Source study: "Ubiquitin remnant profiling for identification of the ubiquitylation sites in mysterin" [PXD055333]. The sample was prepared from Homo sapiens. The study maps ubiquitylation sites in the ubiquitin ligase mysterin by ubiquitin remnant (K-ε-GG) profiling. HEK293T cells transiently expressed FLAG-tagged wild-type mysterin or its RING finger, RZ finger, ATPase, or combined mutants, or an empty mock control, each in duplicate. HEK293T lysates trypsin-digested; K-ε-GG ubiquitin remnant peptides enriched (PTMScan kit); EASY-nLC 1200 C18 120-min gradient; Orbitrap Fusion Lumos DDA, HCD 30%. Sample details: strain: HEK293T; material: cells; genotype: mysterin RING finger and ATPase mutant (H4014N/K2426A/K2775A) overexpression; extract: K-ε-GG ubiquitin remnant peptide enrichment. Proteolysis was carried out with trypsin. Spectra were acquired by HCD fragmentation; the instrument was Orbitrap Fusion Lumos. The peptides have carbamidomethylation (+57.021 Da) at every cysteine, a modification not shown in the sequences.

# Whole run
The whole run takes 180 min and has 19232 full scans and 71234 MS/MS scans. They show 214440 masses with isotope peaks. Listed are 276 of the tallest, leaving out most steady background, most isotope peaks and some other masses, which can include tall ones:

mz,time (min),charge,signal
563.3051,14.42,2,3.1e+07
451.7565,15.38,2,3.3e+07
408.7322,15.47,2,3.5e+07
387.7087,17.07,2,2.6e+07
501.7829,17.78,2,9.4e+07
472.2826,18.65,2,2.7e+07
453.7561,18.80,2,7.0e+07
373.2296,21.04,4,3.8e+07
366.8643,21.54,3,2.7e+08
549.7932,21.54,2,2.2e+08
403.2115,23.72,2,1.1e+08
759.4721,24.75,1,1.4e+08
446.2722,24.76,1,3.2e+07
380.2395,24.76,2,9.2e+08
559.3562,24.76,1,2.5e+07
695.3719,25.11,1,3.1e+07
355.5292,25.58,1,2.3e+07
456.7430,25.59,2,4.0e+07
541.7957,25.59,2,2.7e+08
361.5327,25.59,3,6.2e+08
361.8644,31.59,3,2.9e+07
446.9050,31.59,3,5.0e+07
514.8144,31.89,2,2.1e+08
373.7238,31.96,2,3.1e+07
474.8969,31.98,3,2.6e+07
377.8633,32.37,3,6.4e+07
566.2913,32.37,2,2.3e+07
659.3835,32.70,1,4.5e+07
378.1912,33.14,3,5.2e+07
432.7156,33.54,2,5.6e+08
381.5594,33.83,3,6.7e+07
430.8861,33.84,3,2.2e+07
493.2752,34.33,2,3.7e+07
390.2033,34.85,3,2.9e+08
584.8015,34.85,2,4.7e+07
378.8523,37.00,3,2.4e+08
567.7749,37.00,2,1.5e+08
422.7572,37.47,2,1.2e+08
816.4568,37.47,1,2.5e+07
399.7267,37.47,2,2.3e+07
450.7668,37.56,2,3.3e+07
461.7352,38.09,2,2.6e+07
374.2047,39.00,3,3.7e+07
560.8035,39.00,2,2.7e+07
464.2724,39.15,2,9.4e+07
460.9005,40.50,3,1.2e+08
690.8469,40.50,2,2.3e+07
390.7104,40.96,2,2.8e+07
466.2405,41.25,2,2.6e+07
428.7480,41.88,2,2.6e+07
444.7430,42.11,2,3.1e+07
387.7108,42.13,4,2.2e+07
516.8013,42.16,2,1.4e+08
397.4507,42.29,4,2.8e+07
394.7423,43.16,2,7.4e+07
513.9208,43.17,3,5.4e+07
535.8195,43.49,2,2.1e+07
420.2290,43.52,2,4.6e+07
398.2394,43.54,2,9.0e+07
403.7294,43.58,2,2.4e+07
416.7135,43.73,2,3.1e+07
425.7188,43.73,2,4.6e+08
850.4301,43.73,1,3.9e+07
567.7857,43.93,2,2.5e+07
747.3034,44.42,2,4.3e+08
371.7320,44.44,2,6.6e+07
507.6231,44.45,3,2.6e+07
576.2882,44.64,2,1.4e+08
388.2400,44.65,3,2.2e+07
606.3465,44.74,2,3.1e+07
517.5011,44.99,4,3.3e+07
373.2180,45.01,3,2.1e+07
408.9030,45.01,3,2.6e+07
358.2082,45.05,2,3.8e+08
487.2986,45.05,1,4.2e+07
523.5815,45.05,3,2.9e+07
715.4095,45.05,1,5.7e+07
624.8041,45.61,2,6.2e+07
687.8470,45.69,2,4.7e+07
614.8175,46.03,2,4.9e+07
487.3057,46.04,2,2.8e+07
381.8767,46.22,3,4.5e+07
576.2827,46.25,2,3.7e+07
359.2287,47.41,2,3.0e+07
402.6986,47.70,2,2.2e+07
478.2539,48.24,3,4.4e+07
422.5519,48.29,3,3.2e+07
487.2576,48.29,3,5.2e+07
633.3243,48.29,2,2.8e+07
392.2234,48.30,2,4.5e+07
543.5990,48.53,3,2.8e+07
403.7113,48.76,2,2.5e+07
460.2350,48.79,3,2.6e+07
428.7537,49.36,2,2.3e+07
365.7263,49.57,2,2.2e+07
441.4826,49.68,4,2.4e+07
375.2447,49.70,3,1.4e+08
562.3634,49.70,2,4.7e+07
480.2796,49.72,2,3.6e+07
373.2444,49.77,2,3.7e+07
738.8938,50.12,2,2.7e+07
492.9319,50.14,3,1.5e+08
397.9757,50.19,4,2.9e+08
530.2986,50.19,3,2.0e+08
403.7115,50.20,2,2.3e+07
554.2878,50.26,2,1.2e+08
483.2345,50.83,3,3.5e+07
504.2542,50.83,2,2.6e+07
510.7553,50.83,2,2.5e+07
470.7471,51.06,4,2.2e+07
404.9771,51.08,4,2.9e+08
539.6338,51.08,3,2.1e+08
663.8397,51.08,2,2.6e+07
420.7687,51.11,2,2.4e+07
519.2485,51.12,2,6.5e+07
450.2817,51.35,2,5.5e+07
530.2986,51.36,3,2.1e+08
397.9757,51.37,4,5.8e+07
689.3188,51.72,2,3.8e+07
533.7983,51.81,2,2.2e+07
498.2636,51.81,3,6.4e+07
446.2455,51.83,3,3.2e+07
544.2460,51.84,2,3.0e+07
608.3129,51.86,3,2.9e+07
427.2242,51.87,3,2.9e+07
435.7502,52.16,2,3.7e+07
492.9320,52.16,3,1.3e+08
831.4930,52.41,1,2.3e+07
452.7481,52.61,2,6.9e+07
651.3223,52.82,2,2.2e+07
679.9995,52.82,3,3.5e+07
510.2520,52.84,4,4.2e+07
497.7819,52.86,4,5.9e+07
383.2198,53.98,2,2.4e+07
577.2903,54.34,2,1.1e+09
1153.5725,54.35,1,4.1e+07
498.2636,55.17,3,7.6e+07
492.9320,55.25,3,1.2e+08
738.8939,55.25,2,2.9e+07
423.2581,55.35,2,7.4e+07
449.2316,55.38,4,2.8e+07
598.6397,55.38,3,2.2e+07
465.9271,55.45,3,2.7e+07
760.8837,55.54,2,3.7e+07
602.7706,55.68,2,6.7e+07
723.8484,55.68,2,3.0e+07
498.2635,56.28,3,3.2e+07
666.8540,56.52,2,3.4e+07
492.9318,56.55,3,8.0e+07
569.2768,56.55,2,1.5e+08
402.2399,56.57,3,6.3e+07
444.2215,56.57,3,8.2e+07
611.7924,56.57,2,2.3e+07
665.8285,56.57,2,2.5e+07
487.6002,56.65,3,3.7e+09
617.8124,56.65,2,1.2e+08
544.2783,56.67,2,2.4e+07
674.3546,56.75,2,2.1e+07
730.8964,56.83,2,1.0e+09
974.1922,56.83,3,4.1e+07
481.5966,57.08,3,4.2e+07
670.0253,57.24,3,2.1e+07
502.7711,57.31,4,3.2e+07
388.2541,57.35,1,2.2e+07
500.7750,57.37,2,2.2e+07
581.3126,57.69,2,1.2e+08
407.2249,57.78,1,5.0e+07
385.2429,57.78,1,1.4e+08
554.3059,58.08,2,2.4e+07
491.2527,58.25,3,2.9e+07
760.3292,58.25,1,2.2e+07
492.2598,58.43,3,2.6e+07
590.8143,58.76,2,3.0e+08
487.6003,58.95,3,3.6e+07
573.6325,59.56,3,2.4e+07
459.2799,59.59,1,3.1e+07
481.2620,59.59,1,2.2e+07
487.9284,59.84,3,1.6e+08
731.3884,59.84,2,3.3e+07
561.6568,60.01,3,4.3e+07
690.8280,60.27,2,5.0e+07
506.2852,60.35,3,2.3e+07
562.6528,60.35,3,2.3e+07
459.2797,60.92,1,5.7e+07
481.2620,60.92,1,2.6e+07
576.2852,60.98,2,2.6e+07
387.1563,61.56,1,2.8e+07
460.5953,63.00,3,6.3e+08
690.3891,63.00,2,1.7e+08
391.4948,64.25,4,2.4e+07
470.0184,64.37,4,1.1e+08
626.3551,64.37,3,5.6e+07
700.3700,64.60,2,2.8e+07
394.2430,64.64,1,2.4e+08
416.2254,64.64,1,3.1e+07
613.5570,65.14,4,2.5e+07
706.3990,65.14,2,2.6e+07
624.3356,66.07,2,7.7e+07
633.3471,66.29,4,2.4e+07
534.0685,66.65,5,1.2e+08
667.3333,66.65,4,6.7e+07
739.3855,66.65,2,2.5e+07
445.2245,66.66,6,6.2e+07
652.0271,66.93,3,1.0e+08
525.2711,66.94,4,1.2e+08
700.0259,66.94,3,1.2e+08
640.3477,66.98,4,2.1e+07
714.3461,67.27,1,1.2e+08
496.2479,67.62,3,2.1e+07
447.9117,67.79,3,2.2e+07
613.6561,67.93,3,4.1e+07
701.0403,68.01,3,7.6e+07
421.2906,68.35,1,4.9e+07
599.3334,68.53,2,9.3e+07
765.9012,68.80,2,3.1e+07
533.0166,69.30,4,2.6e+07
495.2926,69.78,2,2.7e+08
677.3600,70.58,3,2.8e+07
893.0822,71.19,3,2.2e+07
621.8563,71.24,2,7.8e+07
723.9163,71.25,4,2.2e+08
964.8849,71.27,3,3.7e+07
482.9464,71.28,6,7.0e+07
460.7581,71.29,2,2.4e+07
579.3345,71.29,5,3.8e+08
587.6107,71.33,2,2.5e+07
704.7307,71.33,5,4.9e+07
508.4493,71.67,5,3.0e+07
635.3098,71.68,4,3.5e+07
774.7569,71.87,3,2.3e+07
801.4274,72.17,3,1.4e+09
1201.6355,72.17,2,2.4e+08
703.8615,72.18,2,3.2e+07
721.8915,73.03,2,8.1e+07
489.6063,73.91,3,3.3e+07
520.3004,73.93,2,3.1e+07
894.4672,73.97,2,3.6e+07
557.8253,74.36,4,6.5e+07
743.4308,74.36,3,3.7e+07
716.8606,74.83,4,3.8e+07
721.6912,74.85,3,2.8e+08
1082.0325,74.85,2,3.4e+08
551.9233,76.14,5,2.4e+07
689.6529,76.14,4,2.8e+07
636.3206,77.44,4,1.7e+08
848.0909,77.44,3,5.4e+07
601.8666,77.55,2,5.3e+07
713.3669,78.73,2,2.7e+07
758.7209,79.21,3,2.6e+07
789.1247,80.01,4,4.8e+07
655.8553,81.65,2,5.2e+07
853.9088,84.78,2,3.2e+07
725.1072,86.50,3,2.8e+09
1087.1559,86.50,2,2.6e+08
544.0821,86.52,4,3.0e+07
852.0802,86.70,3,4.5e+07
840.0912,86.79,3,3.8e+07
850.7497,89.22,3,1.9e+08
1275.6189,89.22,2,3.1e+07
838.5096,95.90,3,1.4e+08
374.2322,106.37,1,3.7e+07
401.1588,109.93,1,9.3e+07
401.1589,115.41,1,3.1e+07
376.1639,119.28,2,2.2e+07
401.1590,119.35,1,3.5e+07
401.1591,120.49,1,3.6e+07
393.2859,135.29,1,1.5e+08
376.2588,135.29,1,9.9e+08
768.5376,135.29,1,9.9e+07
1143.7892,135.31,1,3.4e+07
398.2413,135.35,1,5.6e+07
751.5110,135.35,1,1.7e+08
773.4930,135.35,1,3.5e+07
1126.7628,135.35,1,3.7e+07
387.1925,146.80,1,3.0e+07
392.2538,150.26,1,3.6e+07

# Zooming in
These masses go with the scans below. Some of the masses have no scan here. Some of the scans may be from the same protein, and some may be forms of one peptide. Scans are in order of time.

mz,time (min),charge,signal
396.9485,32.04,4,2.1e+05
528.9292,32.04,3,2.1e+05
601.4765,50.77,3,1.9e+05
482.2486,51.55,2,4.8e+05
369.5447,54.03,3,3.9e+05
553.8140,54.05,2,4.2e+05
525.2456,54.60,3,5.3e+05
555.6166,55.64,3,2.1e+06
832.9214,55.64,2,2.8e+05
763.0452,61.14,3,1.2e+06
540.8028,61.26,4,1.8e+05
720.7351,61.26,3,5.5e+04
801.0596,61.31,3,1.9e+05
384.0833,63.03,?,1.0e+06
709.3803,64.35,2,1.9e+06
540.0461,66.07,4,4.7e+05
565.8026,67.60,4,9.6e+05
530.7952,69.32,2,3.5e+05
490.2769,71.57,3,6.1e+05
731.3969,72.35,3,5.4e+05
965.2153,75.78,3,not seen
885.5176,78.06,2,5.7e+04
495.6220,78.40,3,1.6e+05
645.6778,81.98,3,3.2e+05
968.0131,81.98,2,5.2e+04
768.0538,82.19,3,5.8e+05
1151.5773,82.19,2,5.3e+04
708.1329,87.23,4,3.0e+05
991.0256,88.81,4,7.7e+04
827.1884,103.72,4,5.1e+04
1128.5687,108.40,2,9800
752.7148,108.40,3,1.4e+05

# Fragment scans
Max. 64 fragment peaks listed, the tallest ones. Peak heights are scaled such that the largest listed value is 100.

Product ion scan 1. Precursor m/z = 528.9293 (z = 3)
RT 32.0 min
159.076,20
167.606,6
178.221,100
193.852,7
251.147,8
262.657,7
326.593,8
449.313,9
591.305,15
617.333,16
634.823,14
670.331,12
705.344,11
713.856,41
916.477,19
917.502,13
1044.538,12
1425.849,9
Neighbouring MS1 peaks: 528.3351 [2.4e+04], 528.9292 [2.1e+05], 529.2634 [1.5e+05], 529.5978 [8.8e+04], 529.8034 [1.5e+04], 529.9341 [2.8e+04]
Sequences that fit:
  SASASHQADIK[GG]EAR - 0.99
From: Delta(14)-sterol reductase LBR (LBR, Q14739)
Annotated peaks:
b2	159.076
y9++	591.305
y4	617.333
y10++	634.823
y11++	670.331
y12-NH3++	705.344
y12++	713.856
y7	916.477
y8	1044.538

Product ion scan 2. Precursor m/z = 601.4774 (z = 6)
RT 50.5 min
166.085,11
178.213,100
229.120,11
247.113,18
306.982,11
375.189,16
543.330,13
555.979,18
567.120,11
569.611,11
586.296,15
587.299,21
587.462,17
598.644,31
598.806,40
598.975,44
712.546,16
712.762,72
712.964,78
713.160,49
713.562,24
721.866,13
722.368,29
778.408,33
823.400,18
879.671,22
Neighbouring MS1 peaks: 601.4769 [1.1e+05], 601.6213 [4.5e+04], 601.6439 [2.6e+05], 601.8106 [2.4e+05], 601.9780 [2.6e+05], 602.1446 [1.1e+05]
Sequences that fit: unidentified

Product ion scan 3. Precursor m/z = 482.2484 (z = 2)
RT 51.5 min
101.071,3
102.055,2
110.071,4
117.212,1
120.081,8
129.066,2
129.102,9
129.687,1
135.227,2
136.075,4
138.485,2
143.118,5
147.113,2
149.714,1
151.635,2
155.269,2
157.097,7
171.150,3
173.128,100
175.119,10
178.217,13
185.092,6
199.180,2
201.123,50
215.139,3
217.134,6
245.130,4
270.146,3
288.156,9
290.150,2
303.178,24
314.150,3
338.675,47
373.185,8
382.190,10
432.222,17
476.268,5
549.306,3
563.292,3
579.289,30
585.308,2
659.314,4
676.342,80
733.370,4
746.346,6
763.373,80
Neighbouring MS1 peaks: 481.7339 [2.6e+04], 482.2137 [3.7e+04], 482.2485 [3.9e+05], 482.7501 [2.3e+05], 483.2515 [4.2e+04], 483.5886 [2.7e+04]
Sequences that fit: no reliable match

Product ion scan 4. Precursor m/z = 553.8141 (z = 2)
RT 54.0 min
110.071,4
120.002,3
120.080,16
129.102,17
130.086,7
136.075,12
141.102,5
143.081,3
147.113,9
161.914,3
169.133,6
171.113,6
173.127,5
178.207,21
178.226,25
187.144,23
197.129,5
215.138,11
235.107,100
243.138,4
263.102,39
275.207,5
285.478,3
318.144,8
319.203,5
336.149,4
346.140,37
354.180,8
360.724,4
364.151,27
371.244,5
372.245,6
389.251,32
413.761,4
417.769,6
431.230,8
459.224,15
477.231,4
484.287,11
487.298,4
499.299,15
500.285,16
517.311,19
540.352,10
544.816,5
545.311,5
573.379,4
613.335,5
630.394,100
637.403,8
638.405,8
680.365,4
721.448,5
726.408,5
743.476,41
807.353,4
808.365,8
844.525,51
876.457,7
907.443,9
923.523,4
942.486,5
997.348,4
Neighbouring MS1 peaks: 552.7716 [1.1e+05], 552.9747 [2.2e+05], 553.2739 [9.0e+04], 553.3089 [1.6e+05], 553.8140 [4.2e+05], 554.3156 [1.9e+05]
Sequences that fit:
  DFTILQK[GG]K - 0.99
From: Outer dense fiber protein 2 (ODF2, Q5BJF6)
Annotated peaks:
imm. F	120.080
y1-H2O	129.102
y1-NH3	130.086
y1	147.113
internal TI-CO	187.144
internal TI-H2O	197.129
internal TI	215.138
a2	235.107
b2	263.102
b3-H2O	346.140
b3	364.151
y5++	372.245
y2	389.251
y6-H2O++	413.761
b4-H2O	459.224
b4	477.231
internal LQK[GG]	484.287
y7-H2O++	487.298
y3-H2O	499.299
y3-NH3	500.285
y3	517.311
y4	630.394
y5	743.476
y6	844.525

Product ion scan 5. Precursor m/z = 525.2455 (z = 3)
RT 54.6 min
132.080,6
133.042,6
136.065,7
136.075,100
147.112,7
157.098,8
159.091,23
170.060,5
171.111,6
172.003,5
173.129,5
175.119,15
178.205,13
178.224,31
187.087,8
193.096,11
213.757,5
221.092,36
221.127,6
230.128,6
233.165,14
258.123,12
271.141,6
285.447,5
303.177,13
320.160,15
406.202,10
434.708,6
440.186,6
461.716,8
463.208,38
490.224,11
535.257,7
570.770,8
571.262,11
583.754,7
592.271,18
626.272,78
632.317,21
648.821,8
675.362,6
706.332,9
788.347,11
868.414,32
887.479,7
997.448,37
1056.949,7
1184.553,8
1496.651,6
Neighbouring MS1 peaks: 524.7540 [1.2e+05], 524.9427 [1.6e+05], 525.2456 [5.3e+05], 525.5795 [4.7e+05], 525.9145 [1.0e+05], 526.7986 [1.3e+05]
Sequences that fit:
  YGVAWEK[GG]YCQR - 0.99
From: Delta(14)-sterol reductase LBR (LBR, Q14739)
Annotated peaks:
imm. C(cam)	133.042
imm. Y	136.075
internal GV	157.098
imm. W	159.091
internal VA	171.111
y1	175.119
a2	193.096
b2	221.092
internal AW-CO	230.128
internal AW	258.123
y2	303.177
b3	320.160
y5++	434.708
y3	463.208
y6-H2O++	490.224
y7-NH3++	583.754
y7++	592.271
y4	626.272
y5	868.414
y6	997.448

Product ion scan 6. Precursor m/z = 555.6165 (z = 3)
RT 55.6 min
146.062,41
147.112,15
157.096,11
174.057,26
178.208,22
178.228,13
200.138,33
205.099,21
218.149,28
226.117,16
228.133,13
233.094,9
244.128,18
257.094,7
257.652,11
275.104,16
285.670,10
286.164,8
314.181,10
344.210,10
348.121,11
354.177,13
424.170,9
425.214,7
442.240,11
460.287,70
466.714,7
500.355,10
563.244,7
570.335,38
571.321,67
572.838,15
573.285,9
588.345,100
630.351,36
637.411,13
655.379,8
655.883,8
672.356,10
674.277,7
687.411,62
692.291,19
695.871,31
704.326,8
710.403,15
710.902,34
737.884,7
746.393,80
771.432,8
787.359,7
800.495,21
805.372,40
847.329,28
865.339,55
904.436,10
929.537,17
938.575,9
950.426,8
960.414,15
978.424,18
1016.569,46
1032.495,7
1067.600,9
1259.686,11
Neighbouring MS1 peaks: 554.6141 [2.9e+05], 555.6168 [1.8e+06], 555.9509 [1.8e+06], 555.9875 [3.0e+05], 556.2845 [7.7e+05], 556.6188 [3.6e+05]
Sequences that fit:
  [Acetyl]-MTMDKSELVQK[GG]AK - 0.98
From: 14-3-3 protein beta/alpha (YWHAB, P31946)
Annotated peaks:
a1	146.062
y1	147.112
b1	174.057
y2-H2O	200.138
internal TM-CO	205.099
y2	218.149
internal VQ	228.133
internal TM	233.094
internal DK	244.128
b2-H2O	257.094
b2	275.104
y4-NH3++	286.164
internal K[GG]A	314.181
y5++	344.210
internal TMD	348.121
b7-H2O++	424.170
internal QK[GG]A	442.240
y3	460.287
y4-H2O	570.335
y4-NH3	571.321
y9++	572.838
y4	588.345
y10++	630.351
y5	687.411
y11++	695.871
y12-NH3++	737.884
y12++	746.393
y6	800.495
b7-H2O	847.329
b7	865.339
y7	929.537
a8	950.426
b8-H2O	960.414
b8	978.424
y8	1016.569
y10	1259.686

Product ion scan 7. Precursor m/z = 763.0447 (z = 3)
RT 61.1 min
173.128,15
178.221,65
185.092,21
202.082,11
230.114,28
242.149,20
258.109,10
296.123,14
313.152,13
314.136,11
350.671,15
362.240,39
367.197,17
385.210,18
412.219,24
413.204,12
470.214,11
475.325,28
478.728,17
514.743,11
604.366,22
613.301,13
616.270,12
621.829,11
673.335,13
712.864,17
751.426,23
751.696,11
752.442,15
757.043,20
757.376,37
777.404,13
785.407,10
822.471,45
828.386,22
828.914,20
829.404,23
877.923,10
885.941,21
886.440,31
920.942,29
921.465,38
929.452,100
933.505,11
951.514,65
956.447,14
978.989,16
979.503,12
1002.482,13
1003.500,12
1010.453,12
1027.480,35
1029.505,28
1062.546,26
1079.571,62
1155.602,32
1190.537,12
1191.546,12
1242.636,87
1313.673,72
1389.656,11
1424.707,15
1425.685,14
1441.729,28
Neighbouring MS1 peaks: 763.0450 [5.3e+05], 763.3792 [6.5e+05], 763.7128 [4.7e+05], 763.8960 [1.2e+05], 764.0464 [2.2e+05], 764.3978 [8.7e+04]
Sequences that fit:
  QTTVSNSQQAYQEAFEISKK - 0.99
From: 14-3-3 protein beta/alpha (YWHAB, P31946)
Annotated peaks:
internal SN	202.082
b2	230.114
internal QE	258.109
b3-H2O	313.152
b3-NH3	314.136
y3	362.240
b4-H2O	412.219
b4-NH3	413.204
y4	475.325
y5	604.366
p-H2O+++	757.043
p-NH3+++	757.376
y13++	785.407
y7	822.471
b8-H2O	828.386
y14++	828.914
y15++	885.941
y15++ M+1	886.440
y16-NH3++	920.942
y16++	929.452
y8-H2O	933.505
y8	951.514
b9-H2O	956.447
y17++	978.989
b10-H2O	1027.480
y18++	1029.505
y9-NH3	1062.546
y9	1079.571
b11-H2O	1190.537
b11-H2O M+1	1191.546
y10	1242.636
y11	1313.673
y12-NH3	1424.707
y12	1441.729

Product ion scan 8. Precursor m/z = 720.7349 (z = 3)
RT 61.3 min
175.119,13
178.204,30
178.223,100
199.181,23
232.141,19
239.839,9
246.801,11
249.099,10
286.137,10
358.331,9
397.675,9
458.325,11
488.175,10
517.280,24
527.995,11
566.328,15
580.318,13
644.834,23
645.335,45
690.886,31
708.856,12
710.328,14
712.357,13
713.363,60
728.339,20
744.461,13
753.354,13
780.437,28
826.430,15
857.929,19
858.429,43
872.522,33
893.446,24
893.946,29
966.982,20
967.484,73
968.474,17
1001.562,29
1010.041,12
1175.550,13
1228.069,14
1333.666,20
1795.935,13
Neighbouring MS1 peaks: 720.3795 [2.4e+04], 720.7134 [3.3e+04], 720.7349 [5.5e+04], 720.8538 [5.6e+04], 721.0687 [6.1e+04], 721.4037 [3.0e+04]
Sequences that fit:
  AAVGRPLDK[GG]HEGALETLLR - 0.90
From: Programmed cell death 6-interacting protein (PDCD6IP, Q8WUM4)
Annotated peaks:
y1	175.119
b10++	580.318
b11++	644.834
y11++	690.886
y6	744.461
b8	780.437
y8	872.522
y9	1001.562

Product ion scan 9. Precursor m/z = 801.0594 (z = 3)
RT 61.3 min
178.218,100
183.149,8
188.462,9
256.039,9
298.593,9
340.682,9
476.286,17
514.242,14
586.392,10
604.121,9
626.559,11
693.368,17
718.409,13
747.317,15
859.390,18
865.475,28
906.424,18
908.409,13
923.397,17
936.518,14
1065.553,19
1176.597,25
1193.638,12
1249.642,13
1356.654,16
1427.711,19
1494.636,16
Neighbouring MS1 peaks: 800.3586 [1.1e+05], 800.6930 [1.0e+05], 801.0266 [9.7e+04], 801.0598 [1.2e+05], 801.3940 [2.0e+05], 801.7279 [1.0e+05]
Compared with scan 7, the neutral mass is about 114.04 Da heavier. Shifted by that mass: scan 7's y3 to 476.286, y5 to 718.409, y7 to 936.518, y8 to 1065.553, y9 to 1193.638.
Sequences that fit:
  QTTVSNSQQAYQEAFEISK[GG]K - 0.90
From: 14-3-3 protein beta/alpha (YWHAB, P31946)
Annotated peaks:
y3	476.286
y5	718.409
y6	865.475
y7	936.518
y8	1065.553
y9-NH3	1176.597
y9	1193.638
y10	1356.654
y11	1427.711

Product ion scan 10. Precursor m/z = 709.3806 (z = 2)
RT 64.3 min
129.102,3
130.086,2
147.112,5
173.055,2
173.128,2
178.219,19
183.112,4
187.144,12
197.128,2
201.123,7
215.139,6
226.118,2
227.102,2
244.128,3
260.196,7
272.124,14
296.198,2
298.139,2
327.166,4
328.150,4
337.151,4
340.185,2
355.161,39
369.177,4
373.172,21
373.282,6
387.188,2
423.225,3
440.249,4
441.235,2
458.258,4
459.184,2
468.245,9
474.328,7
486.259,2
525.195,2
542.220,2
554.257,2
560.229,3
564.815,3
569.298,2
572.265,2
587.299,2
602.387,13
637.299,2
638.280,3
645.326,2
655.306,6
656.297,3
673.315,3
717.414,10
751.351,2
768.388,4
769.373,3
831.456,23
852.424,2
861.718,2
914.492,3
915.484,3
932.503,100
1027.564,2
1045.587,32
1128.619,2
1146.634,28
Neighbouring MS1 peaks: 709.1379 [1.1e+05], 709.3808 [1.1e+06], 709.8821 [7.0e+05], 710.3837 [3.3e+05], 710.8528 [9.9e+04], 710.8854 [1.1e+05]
Sequences that fit:
  GDVTITNDGATILK - 0.99
From: T-complex protein 1 subunit alpha (TCP1, P17987) (or a close relative)
Annotated peaks:
y1-H2O	129.102
y1-NH3	130.086
y1	147.112
b2	173.055
internal VT-CO	173.128
internal VT-H2O	183.112
internal TI-CO	187.144
internal TI-H2O	197.128
internal VT	201.123
internal TI	215.139
a3	244.128
y2	260.196
b3	272.124
b4-H2O	355.161
b4	373.172
y3	373.282
a5	458.258
b5-H2O	468.245
y4	474.328
b5	486.259
y11-H2O++	564.815
b6	587.299
y6	602.387
y7	717.414
y8	831.456
y9-H2O	914.492
y9-NH3	915.484
y9	932.503
y10	1045.587
y11-H2O	1128.619
y11	1146.634

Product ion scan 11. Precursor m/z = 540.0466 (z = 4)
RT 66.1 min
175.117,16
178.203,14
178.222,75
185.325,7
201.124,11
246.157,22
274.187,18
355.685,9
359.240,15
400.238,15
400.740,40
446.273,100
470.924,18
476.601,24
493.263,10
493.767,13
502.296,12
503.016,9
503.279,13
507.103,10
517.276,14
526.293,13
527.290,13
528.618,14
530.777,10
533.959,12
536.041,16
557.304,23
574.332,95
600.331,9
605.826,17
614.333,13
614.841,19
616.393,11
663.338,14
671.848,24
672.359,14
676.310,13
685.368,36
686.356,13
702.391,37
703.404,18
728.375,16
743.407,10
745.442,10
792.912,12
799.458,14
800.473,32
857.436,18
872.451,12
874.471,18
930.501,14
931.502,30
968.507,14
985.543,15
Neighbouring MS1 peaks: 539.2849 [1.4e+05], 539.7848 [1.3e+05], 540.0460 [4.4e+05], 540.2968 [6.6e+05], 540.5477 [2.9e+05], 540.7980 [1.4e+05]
Sequences that fit:
  KTERDELLK[GG]DLQQSIAR - 0.98
From: Programmed cell death 6-interacting protein (PDCD6IP, Q8WUM4)
Annotated peaks:
y1	175.117
internal SI	201.124
y2	246.157
y3	359.240
y4	446.273
b12+++	528.618
y5-NH3	557.304
y5	574.332
y14+++	600.331
b9-NH3++	605.826
b9++	614.333
b10-NH3++	663.338
b10++	671.848
y6-NH3	685.368
y6	702.391
b7	872.451
y8	930.501
b8-NH3	968.507

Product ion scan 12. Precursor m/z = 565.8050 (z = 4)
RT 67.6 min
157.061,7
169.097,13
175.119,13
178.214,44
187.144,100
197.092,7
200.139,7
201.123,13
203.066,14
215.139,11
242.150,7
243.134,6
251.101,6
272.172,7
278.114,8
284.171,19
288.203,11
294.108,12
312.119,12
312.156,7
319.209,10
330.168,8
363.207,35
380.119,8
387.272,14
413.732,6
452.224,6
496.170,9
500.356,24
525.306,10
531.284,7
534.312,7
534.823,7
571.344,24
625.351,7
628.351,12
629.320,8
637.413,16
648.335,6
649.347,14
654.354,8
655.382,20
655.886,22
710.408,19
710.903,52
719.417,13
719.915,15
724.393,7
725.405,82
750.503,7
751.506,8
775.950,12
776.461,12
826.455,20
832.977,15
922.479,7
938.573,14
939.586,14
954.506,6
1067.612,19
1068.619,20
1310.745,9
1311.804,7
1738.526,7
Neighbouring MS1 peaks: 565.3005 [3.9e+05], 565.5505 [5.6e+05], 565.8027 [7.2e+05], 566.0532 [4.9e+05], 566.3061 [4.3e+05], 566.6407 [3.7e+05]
Sequences that fit: unassigned

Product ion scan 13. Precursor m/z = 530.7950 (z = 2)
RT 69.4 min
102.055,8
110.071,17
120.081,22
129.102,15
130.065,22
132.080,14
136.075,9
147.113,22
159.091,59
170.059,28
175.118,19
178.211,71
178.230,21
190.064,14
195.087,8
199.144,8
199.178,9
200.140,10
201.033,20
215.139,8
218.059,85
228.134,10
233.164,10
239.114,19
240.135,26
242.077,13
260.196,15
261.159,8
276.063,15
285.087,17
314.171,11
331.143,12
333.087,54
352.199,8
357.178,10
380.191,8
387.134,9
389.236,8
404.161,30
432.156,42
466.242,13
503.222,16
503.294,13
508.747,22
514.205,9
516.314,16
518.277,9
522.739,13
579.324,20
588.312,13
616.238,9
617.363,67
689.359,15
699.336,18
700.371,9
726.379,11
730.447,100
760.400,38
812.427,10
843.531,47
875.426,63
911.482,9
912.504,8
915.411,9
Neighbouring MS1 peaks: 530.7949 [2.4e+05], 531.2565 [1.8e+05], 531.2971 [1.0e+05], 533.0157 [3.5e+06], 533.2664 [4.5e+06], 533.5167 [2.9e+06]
Sequences that fit:
  GCILTLVER - 0.99
From: Eukaryotic translation initiation factor 3 subunit C-like protein (EIF3CL, B5ME19) (or a close relative)
Annotated peaks:
imm. E	102.055
y1	175.118
a2	190.064
b2	218.059
b3	331.143
y4	516.314
y5	617.363
y6	730.447
y7	843.531

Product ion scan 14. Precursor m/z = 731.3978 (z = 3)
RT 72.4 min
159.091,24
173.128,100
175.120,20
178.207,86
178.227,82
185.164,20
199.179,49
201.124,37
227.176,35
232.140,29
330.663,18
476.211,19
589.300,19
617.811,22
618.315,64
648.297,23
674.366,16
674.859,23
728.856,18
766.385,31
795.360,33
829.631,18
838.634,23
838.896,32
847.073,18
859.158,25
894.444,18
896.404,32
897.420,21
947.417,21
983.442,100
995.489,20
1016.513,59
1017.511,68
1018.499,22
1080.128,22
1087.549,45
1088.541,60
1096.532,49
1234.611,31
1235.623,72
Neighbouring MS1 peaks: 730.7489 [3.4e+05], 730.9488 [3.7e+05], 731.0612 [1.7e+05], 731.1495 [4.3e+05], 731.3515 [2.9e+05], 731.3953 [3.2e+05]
Sequences that fit:
  QKELLLQK[GG]LSTFEETNR via the M+1 peak - 0.80
  QK[GG]ELLLQKLSTFEETNR via the M+1 peak - 0.05
From: Outer dense fiber protein 2 (ODF2, Q5BJF6)
Annotated peaks for the first candidate:
y1	175.120
y5	648.297
y6	795.360
y7	896.404
y8	983.442
y9	1096.532

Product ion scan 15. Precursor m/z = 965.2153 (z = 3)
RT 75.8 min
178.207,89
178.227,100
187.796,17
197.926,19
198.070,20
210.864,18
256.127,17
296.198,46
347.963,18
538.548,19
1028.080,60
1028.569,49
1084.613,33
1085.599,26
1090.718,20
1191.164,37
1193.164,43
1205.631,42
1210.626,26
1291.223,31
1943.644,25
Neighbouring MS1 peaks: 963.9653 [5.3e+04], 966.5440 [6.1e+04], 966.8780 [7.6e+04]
Sequences that fit: unknown

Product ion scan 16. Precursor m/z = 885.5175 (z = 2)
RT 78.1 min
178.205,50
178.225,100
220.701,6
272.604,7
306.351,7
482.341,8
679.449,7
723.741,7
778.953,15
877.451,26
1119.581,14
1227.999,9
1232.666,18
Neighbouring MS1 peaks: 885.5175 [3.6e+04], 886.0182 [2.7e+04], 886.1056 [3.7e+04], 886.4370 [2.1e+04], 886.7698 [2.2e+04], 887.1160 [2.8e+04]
Sequences that fit:
  LTPLILK[GG]PFGNSISR - 0.60
From: Delta(14)-sterol reductase LBR (LBR, Q14739), if the peptide is right
Annotated peaks:
internal PLILK[GG]	679.449
y8	877.451
y9	1119.581
y10	1232.666

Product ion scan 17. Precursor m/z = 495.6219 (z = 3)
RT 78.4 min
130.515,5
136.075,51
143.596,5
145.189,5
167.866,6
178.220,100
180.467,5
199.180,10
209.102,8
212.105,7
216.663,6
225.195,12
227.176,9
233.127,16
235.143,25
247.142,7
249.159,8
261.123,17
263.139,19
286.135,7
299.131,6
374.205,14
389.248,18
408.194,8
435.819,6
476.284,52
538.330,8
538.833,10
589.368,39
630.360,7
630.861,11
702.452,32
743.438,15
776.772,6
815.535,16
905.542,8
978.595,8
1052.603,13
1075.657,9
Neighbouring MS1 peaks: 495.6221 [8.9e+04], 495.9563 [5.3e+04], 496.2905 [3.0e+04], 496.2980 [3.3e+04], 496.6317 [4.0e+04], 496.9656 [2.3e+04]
Sequences that fit:
  VYFPYLLISK[GG]K - 0.85
  VYFPYLLISKK[GG] - 0.15
From: DNA polymerase delta catalytic subunit (POLD1, P28340)
Annotated peaks for the first candidate:
imm. Y	136.075
internal LL-CO	199.180
internal LL	227.176
internal PY-CO	233.127
a2	235.143
internal PY	261.123
b2	263.139
internal PYL	374.205
y2	389.248
internal YFP	408.194
y3	476.284
y8++	538.330
y4	589.368
y5	702.452
y6	815.535
y7	978.595
y8	1075.657

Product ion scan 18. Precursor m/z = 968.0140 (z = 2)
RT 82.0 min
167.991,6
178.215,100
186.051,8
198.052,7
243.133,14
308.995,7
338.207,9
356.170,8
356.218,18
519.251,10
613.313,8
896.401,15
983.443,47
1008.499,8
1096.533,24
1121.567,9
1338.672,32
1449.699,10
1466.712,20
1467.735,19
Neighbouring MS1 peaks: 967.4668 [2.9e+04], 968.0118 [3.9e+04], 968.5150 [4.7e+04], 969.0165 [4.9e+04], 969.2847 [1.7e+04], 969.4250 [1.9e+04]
Sequences that fit:
  ELLLQK[GG]LSTFEETNR - 0.99
From: Outer dense fiber protein 2 (ODF2, Q5BJF6)
Annotated peaks:
b2	243.133
b3-H2O	338.207
b3	356.218
y4	519.251
y7	896.401
y8	983.443
y9	1096.533
y10	1338.672
y11-NH3	1449.699
y11	1466.712

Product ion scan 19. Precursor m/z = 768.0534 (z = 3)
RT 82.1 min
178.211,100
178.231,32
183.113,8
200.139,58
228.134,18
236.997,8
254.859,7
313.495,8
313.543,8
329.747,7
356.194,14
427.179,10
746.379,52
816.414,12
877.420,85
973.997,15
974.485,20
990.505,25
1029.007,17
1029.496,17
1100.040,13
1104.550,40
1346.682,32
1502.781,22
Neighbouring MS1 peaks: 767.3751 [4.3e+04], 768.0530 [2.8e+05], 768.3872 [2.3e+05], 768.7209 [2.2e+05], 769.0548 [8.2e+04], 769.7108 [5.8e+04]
Sequences that fit:
  NLQSEVEGVK[GG]NIMTQNVER - 0.99
From: Vesicle-associated membrane protein 8 (VAMP8, Q9BV40)
Annotated peaks:
a2	200.139
b2	228.134
b3	356.194
y6	746.379
y13++	816.414
y7	877.420
y16++	973.997
y8	990.505
y17-H2O++	1029.007
y17-NH3++	1029.496
y9	1104.550
y10	1346.682
y12	1502.781

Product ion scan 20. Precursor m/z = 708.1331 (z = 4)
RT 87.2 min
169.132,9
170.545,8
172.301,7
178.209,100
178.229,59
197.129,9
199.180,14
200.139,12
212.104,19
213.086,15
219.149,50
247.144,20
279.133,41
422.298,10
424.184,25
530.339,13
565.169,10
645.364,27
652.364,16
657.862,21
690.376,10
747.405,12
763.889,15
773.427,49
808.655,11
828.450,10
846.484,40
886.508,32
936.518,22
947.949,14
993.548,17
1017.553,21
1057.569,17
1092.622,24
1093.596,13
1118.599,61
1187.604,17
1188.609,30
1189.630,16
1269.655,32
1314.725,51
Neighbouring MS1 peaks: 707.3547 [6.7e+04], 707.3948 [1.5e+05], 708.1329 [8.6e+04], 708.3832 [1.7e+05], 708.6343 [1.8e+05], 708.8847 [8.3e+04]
Sequences that fit:
  VFGPTIVAHAVPNPDPVTMLQDIK[GG]R - 0.90
From: Rac GTPase-activating protein 1 (RACGAP1, Q9H0H5)
Annotated peaks:
internal VP-CO	169.132
internal VP	197.129
internal PN	212.104
internal PD	213.086
a2	219.149
b2	247.144
internal PNPD	424.184
y3	530.339
y4	645.364
b13++	652.364
y10++	657.862
y12++	763.889
y5	773.427
y6	886.508
b10	993.548
y7	1017.553
b11	1092.622
y8	1118.599
y10	1314.725

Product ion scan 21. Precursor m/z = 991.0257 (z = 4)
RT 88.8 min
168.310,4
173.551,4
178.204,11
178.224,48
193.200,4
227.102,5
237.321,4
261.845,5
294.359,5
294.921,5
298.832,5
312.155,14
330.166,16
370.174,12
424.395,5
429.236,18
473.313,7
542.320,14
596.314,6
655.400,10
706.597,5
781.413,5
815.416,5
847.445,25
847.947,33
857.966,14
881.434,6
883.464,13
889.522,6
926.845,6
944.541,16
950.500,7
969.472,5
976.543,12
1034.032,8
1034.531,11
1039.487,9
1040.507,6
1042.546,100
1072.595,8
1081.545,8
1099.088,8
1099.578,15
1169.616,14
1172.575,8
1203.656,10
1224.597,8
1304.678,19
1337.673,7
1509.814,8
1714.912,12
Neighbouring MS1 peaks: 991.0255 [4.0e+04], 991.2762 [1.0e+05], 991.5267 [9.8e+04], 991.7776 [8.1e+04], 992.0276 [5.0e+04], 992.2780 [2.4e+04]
Sequences that fit:
  DTIVLLCKPEPELNAAIPSANPAK[GG]TMQGSEVVNVLK - 0.90
From: Programmed cell death 6-interacting protein (PDCD6IP, Q8WUM4)
Annotated peaks:
internal PE	227.102
b3-H2O	312.155
b3	330.166
internal PSAN	370.174
b4	429.236
y4	473.313
b5	542.320
b6	655.400
b15++	847.445
b15++ M+1	847.947
y15++	857.966
y9	944.541
y17++	950.500
y19-NH3++	1034.032
y19-NH3++ M+1	1034.531
y19++	1042.546
y10	1072.595
y20++	1099.088
b10	1169.616
y11	1203.656
y12	1304.678
y15	1714.912

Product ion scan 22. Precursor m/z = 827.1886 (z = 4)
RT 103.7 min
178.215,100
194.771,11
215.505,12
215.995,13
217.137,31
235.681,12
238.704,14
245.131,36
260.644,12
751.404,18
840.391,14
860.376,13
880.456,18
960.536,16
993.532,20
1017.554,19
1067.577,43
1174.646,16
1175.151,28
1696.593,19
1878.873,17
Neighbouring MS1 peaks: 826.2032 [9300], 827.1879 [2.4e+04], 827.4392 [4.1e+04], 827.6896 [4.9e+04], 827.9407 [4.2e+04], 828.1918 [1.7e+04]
Sequences that fit:
  MLVDDIGDVTITNDGATILK[GG]LLEVEHPAAK - 0.60
From: T-complex protein 1 subunit alpha (TCP1, P17987), if the peptide is right
Annotated peaks:
a2	217.137
b2	245.131
y7	751.404
y8	880.456
y9	993.532
y19++	1067.577
y21++	1174.646
y21++ M+1	1175.151

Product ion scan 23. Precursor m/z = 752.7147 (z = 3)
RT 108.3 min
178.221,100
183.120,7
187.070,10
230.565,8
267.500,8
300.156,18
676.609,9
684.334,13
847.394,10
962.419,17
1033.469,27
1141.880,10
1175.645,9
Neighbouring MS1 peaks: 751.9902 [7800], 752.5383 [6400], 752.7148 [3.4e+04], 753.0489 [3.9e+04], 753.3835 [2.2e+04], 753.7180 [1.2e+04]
Sequences that fit:
  DAIIAK[GG]LANQAADYFGDAFK - 0.90
From: Programmed cell death 6-interacting protein (PDCD6IP, Q8WUM4)
Annotated peaks:
b2	187.070
b3	300.156
y6	684.334
y7	847.394
y8	962.419
y9	1033.469

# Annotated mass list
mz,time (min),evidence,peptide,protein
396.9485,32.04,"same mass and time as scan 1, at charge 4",SASASHQADIK[GG]EAR,LBR
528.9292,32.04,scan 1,SASASHQADIK[GG]EAR,LBR
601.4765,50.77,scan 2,not assigned,-
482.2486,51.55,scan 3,not assigned,-
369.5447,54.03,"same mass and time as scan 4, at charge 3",DFTILQK[GG]K,ODF2
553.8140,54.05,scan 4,DFTILQK[GG]K,ODF2
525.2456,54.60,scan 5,YGVAWEK[GG]YCQR,LBR
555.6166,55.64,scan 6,[Acetyl]-MTMDKSELVQK[GG]AK,YWHAB
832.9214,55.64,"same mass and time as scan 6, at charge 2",[Acetyl]-MTMDKSELVQK[GG]AK,YWHAB
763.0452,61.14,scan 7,QTTVSNSQQAYQEAFEISKK,YWHAB
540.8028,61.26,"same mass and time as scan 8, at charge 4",AAVGRPLDK[GG]HEGALETLLR,PDCD6IP
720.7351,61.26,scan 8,AAVGRPLDK[GG]HEGALETLLR,PDCD6IP
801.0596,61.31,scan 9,QTTVSNSQQAYQEAFEISK[GG]K,YWHAB
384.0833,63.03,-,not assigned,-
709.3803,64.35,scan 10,GDVTITNDGATILK,TCP1 (or a close relative)
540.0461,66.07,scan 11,KTERDELLK[GG]DLQQSIAR,PDCD6IP
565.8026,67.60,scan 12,not assigned,-
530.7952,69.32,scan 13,GCILTLVER,EIF3CL (or a close relative)
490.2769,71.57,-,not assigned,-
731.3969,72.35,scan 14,QKELLLQK[GG]LSTFEETNR via the M+1 peak (site uncertain),ODF2
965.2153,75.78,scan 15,not assigned,-
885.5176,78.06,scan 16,LTPLILK[GG]PFGNSISR (uncertain),"LBR, if the peptide is right"
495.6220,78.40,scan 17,VYFPYLLISK[GG]K (site uncertain),POLD1
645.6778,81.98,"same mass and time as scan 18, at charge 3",ELLLQK[GG]LSTFEETNR,ODF2
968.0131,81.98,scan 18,ELLLQK[GG]LSTFEETNR,ODF2
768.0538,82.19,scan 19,NLQSEVEGVK[GG]NIMTQNVER,VAMP8
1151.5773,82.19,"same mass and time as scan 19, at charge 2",NLQSEVEGVK[GG]NIMTQNVER,VAMP8
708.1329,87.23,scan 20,VFGPTIVAHAVPNPDPVTMLQDIK[GG]R,RACGAP1
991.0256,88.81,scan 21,DTIVLLCKPEPELNAAIPSANPAK[GG]TMQGSEVVNVLK,PDCD6IP
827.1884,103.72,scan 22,MLVDDIGDVTITNDGATILK[GG]LLEVEHPAAK (uncertain),"TCP1, if the peptide is right"
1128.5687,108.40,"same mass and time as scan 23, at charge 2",DAIIAK[GG]LANQAADYFGDAFK,PDCD6IP
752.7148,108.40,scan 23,DAIIAK[GG]LANQAADYFGDAFK,PDCD6IP

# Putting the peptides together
- Scans 1 and 5: 2 peptides of Delta(14)-sterol reductase LBR (LBR, Q14739). These scans cover residues 97-110 and 595-605 of its 615 residues. Scan 16 may belong here too.
- Scans 4, 14 and 18: 3 peptides of Outer dense fiber protein 2 (ODF2, Q5BJF6). These scans cover residues 191-198 and 252-268 of its 829 residues.
- Scans 6, 7 and 9: 2 peptides of 14-3-3 protein beta/alpha (YWHAB, P31946). These scans cover residues 1-13 and 141-160 of its 246 residues.
- Scans 8, 11, 21 and 23: 4 peptides of Programmed cell death 6-interacting protein (PDCD6IP, Q8WUM4). These scans cover residues 52-70, 210-229, 518-553 and 699-715 of its 868 residues.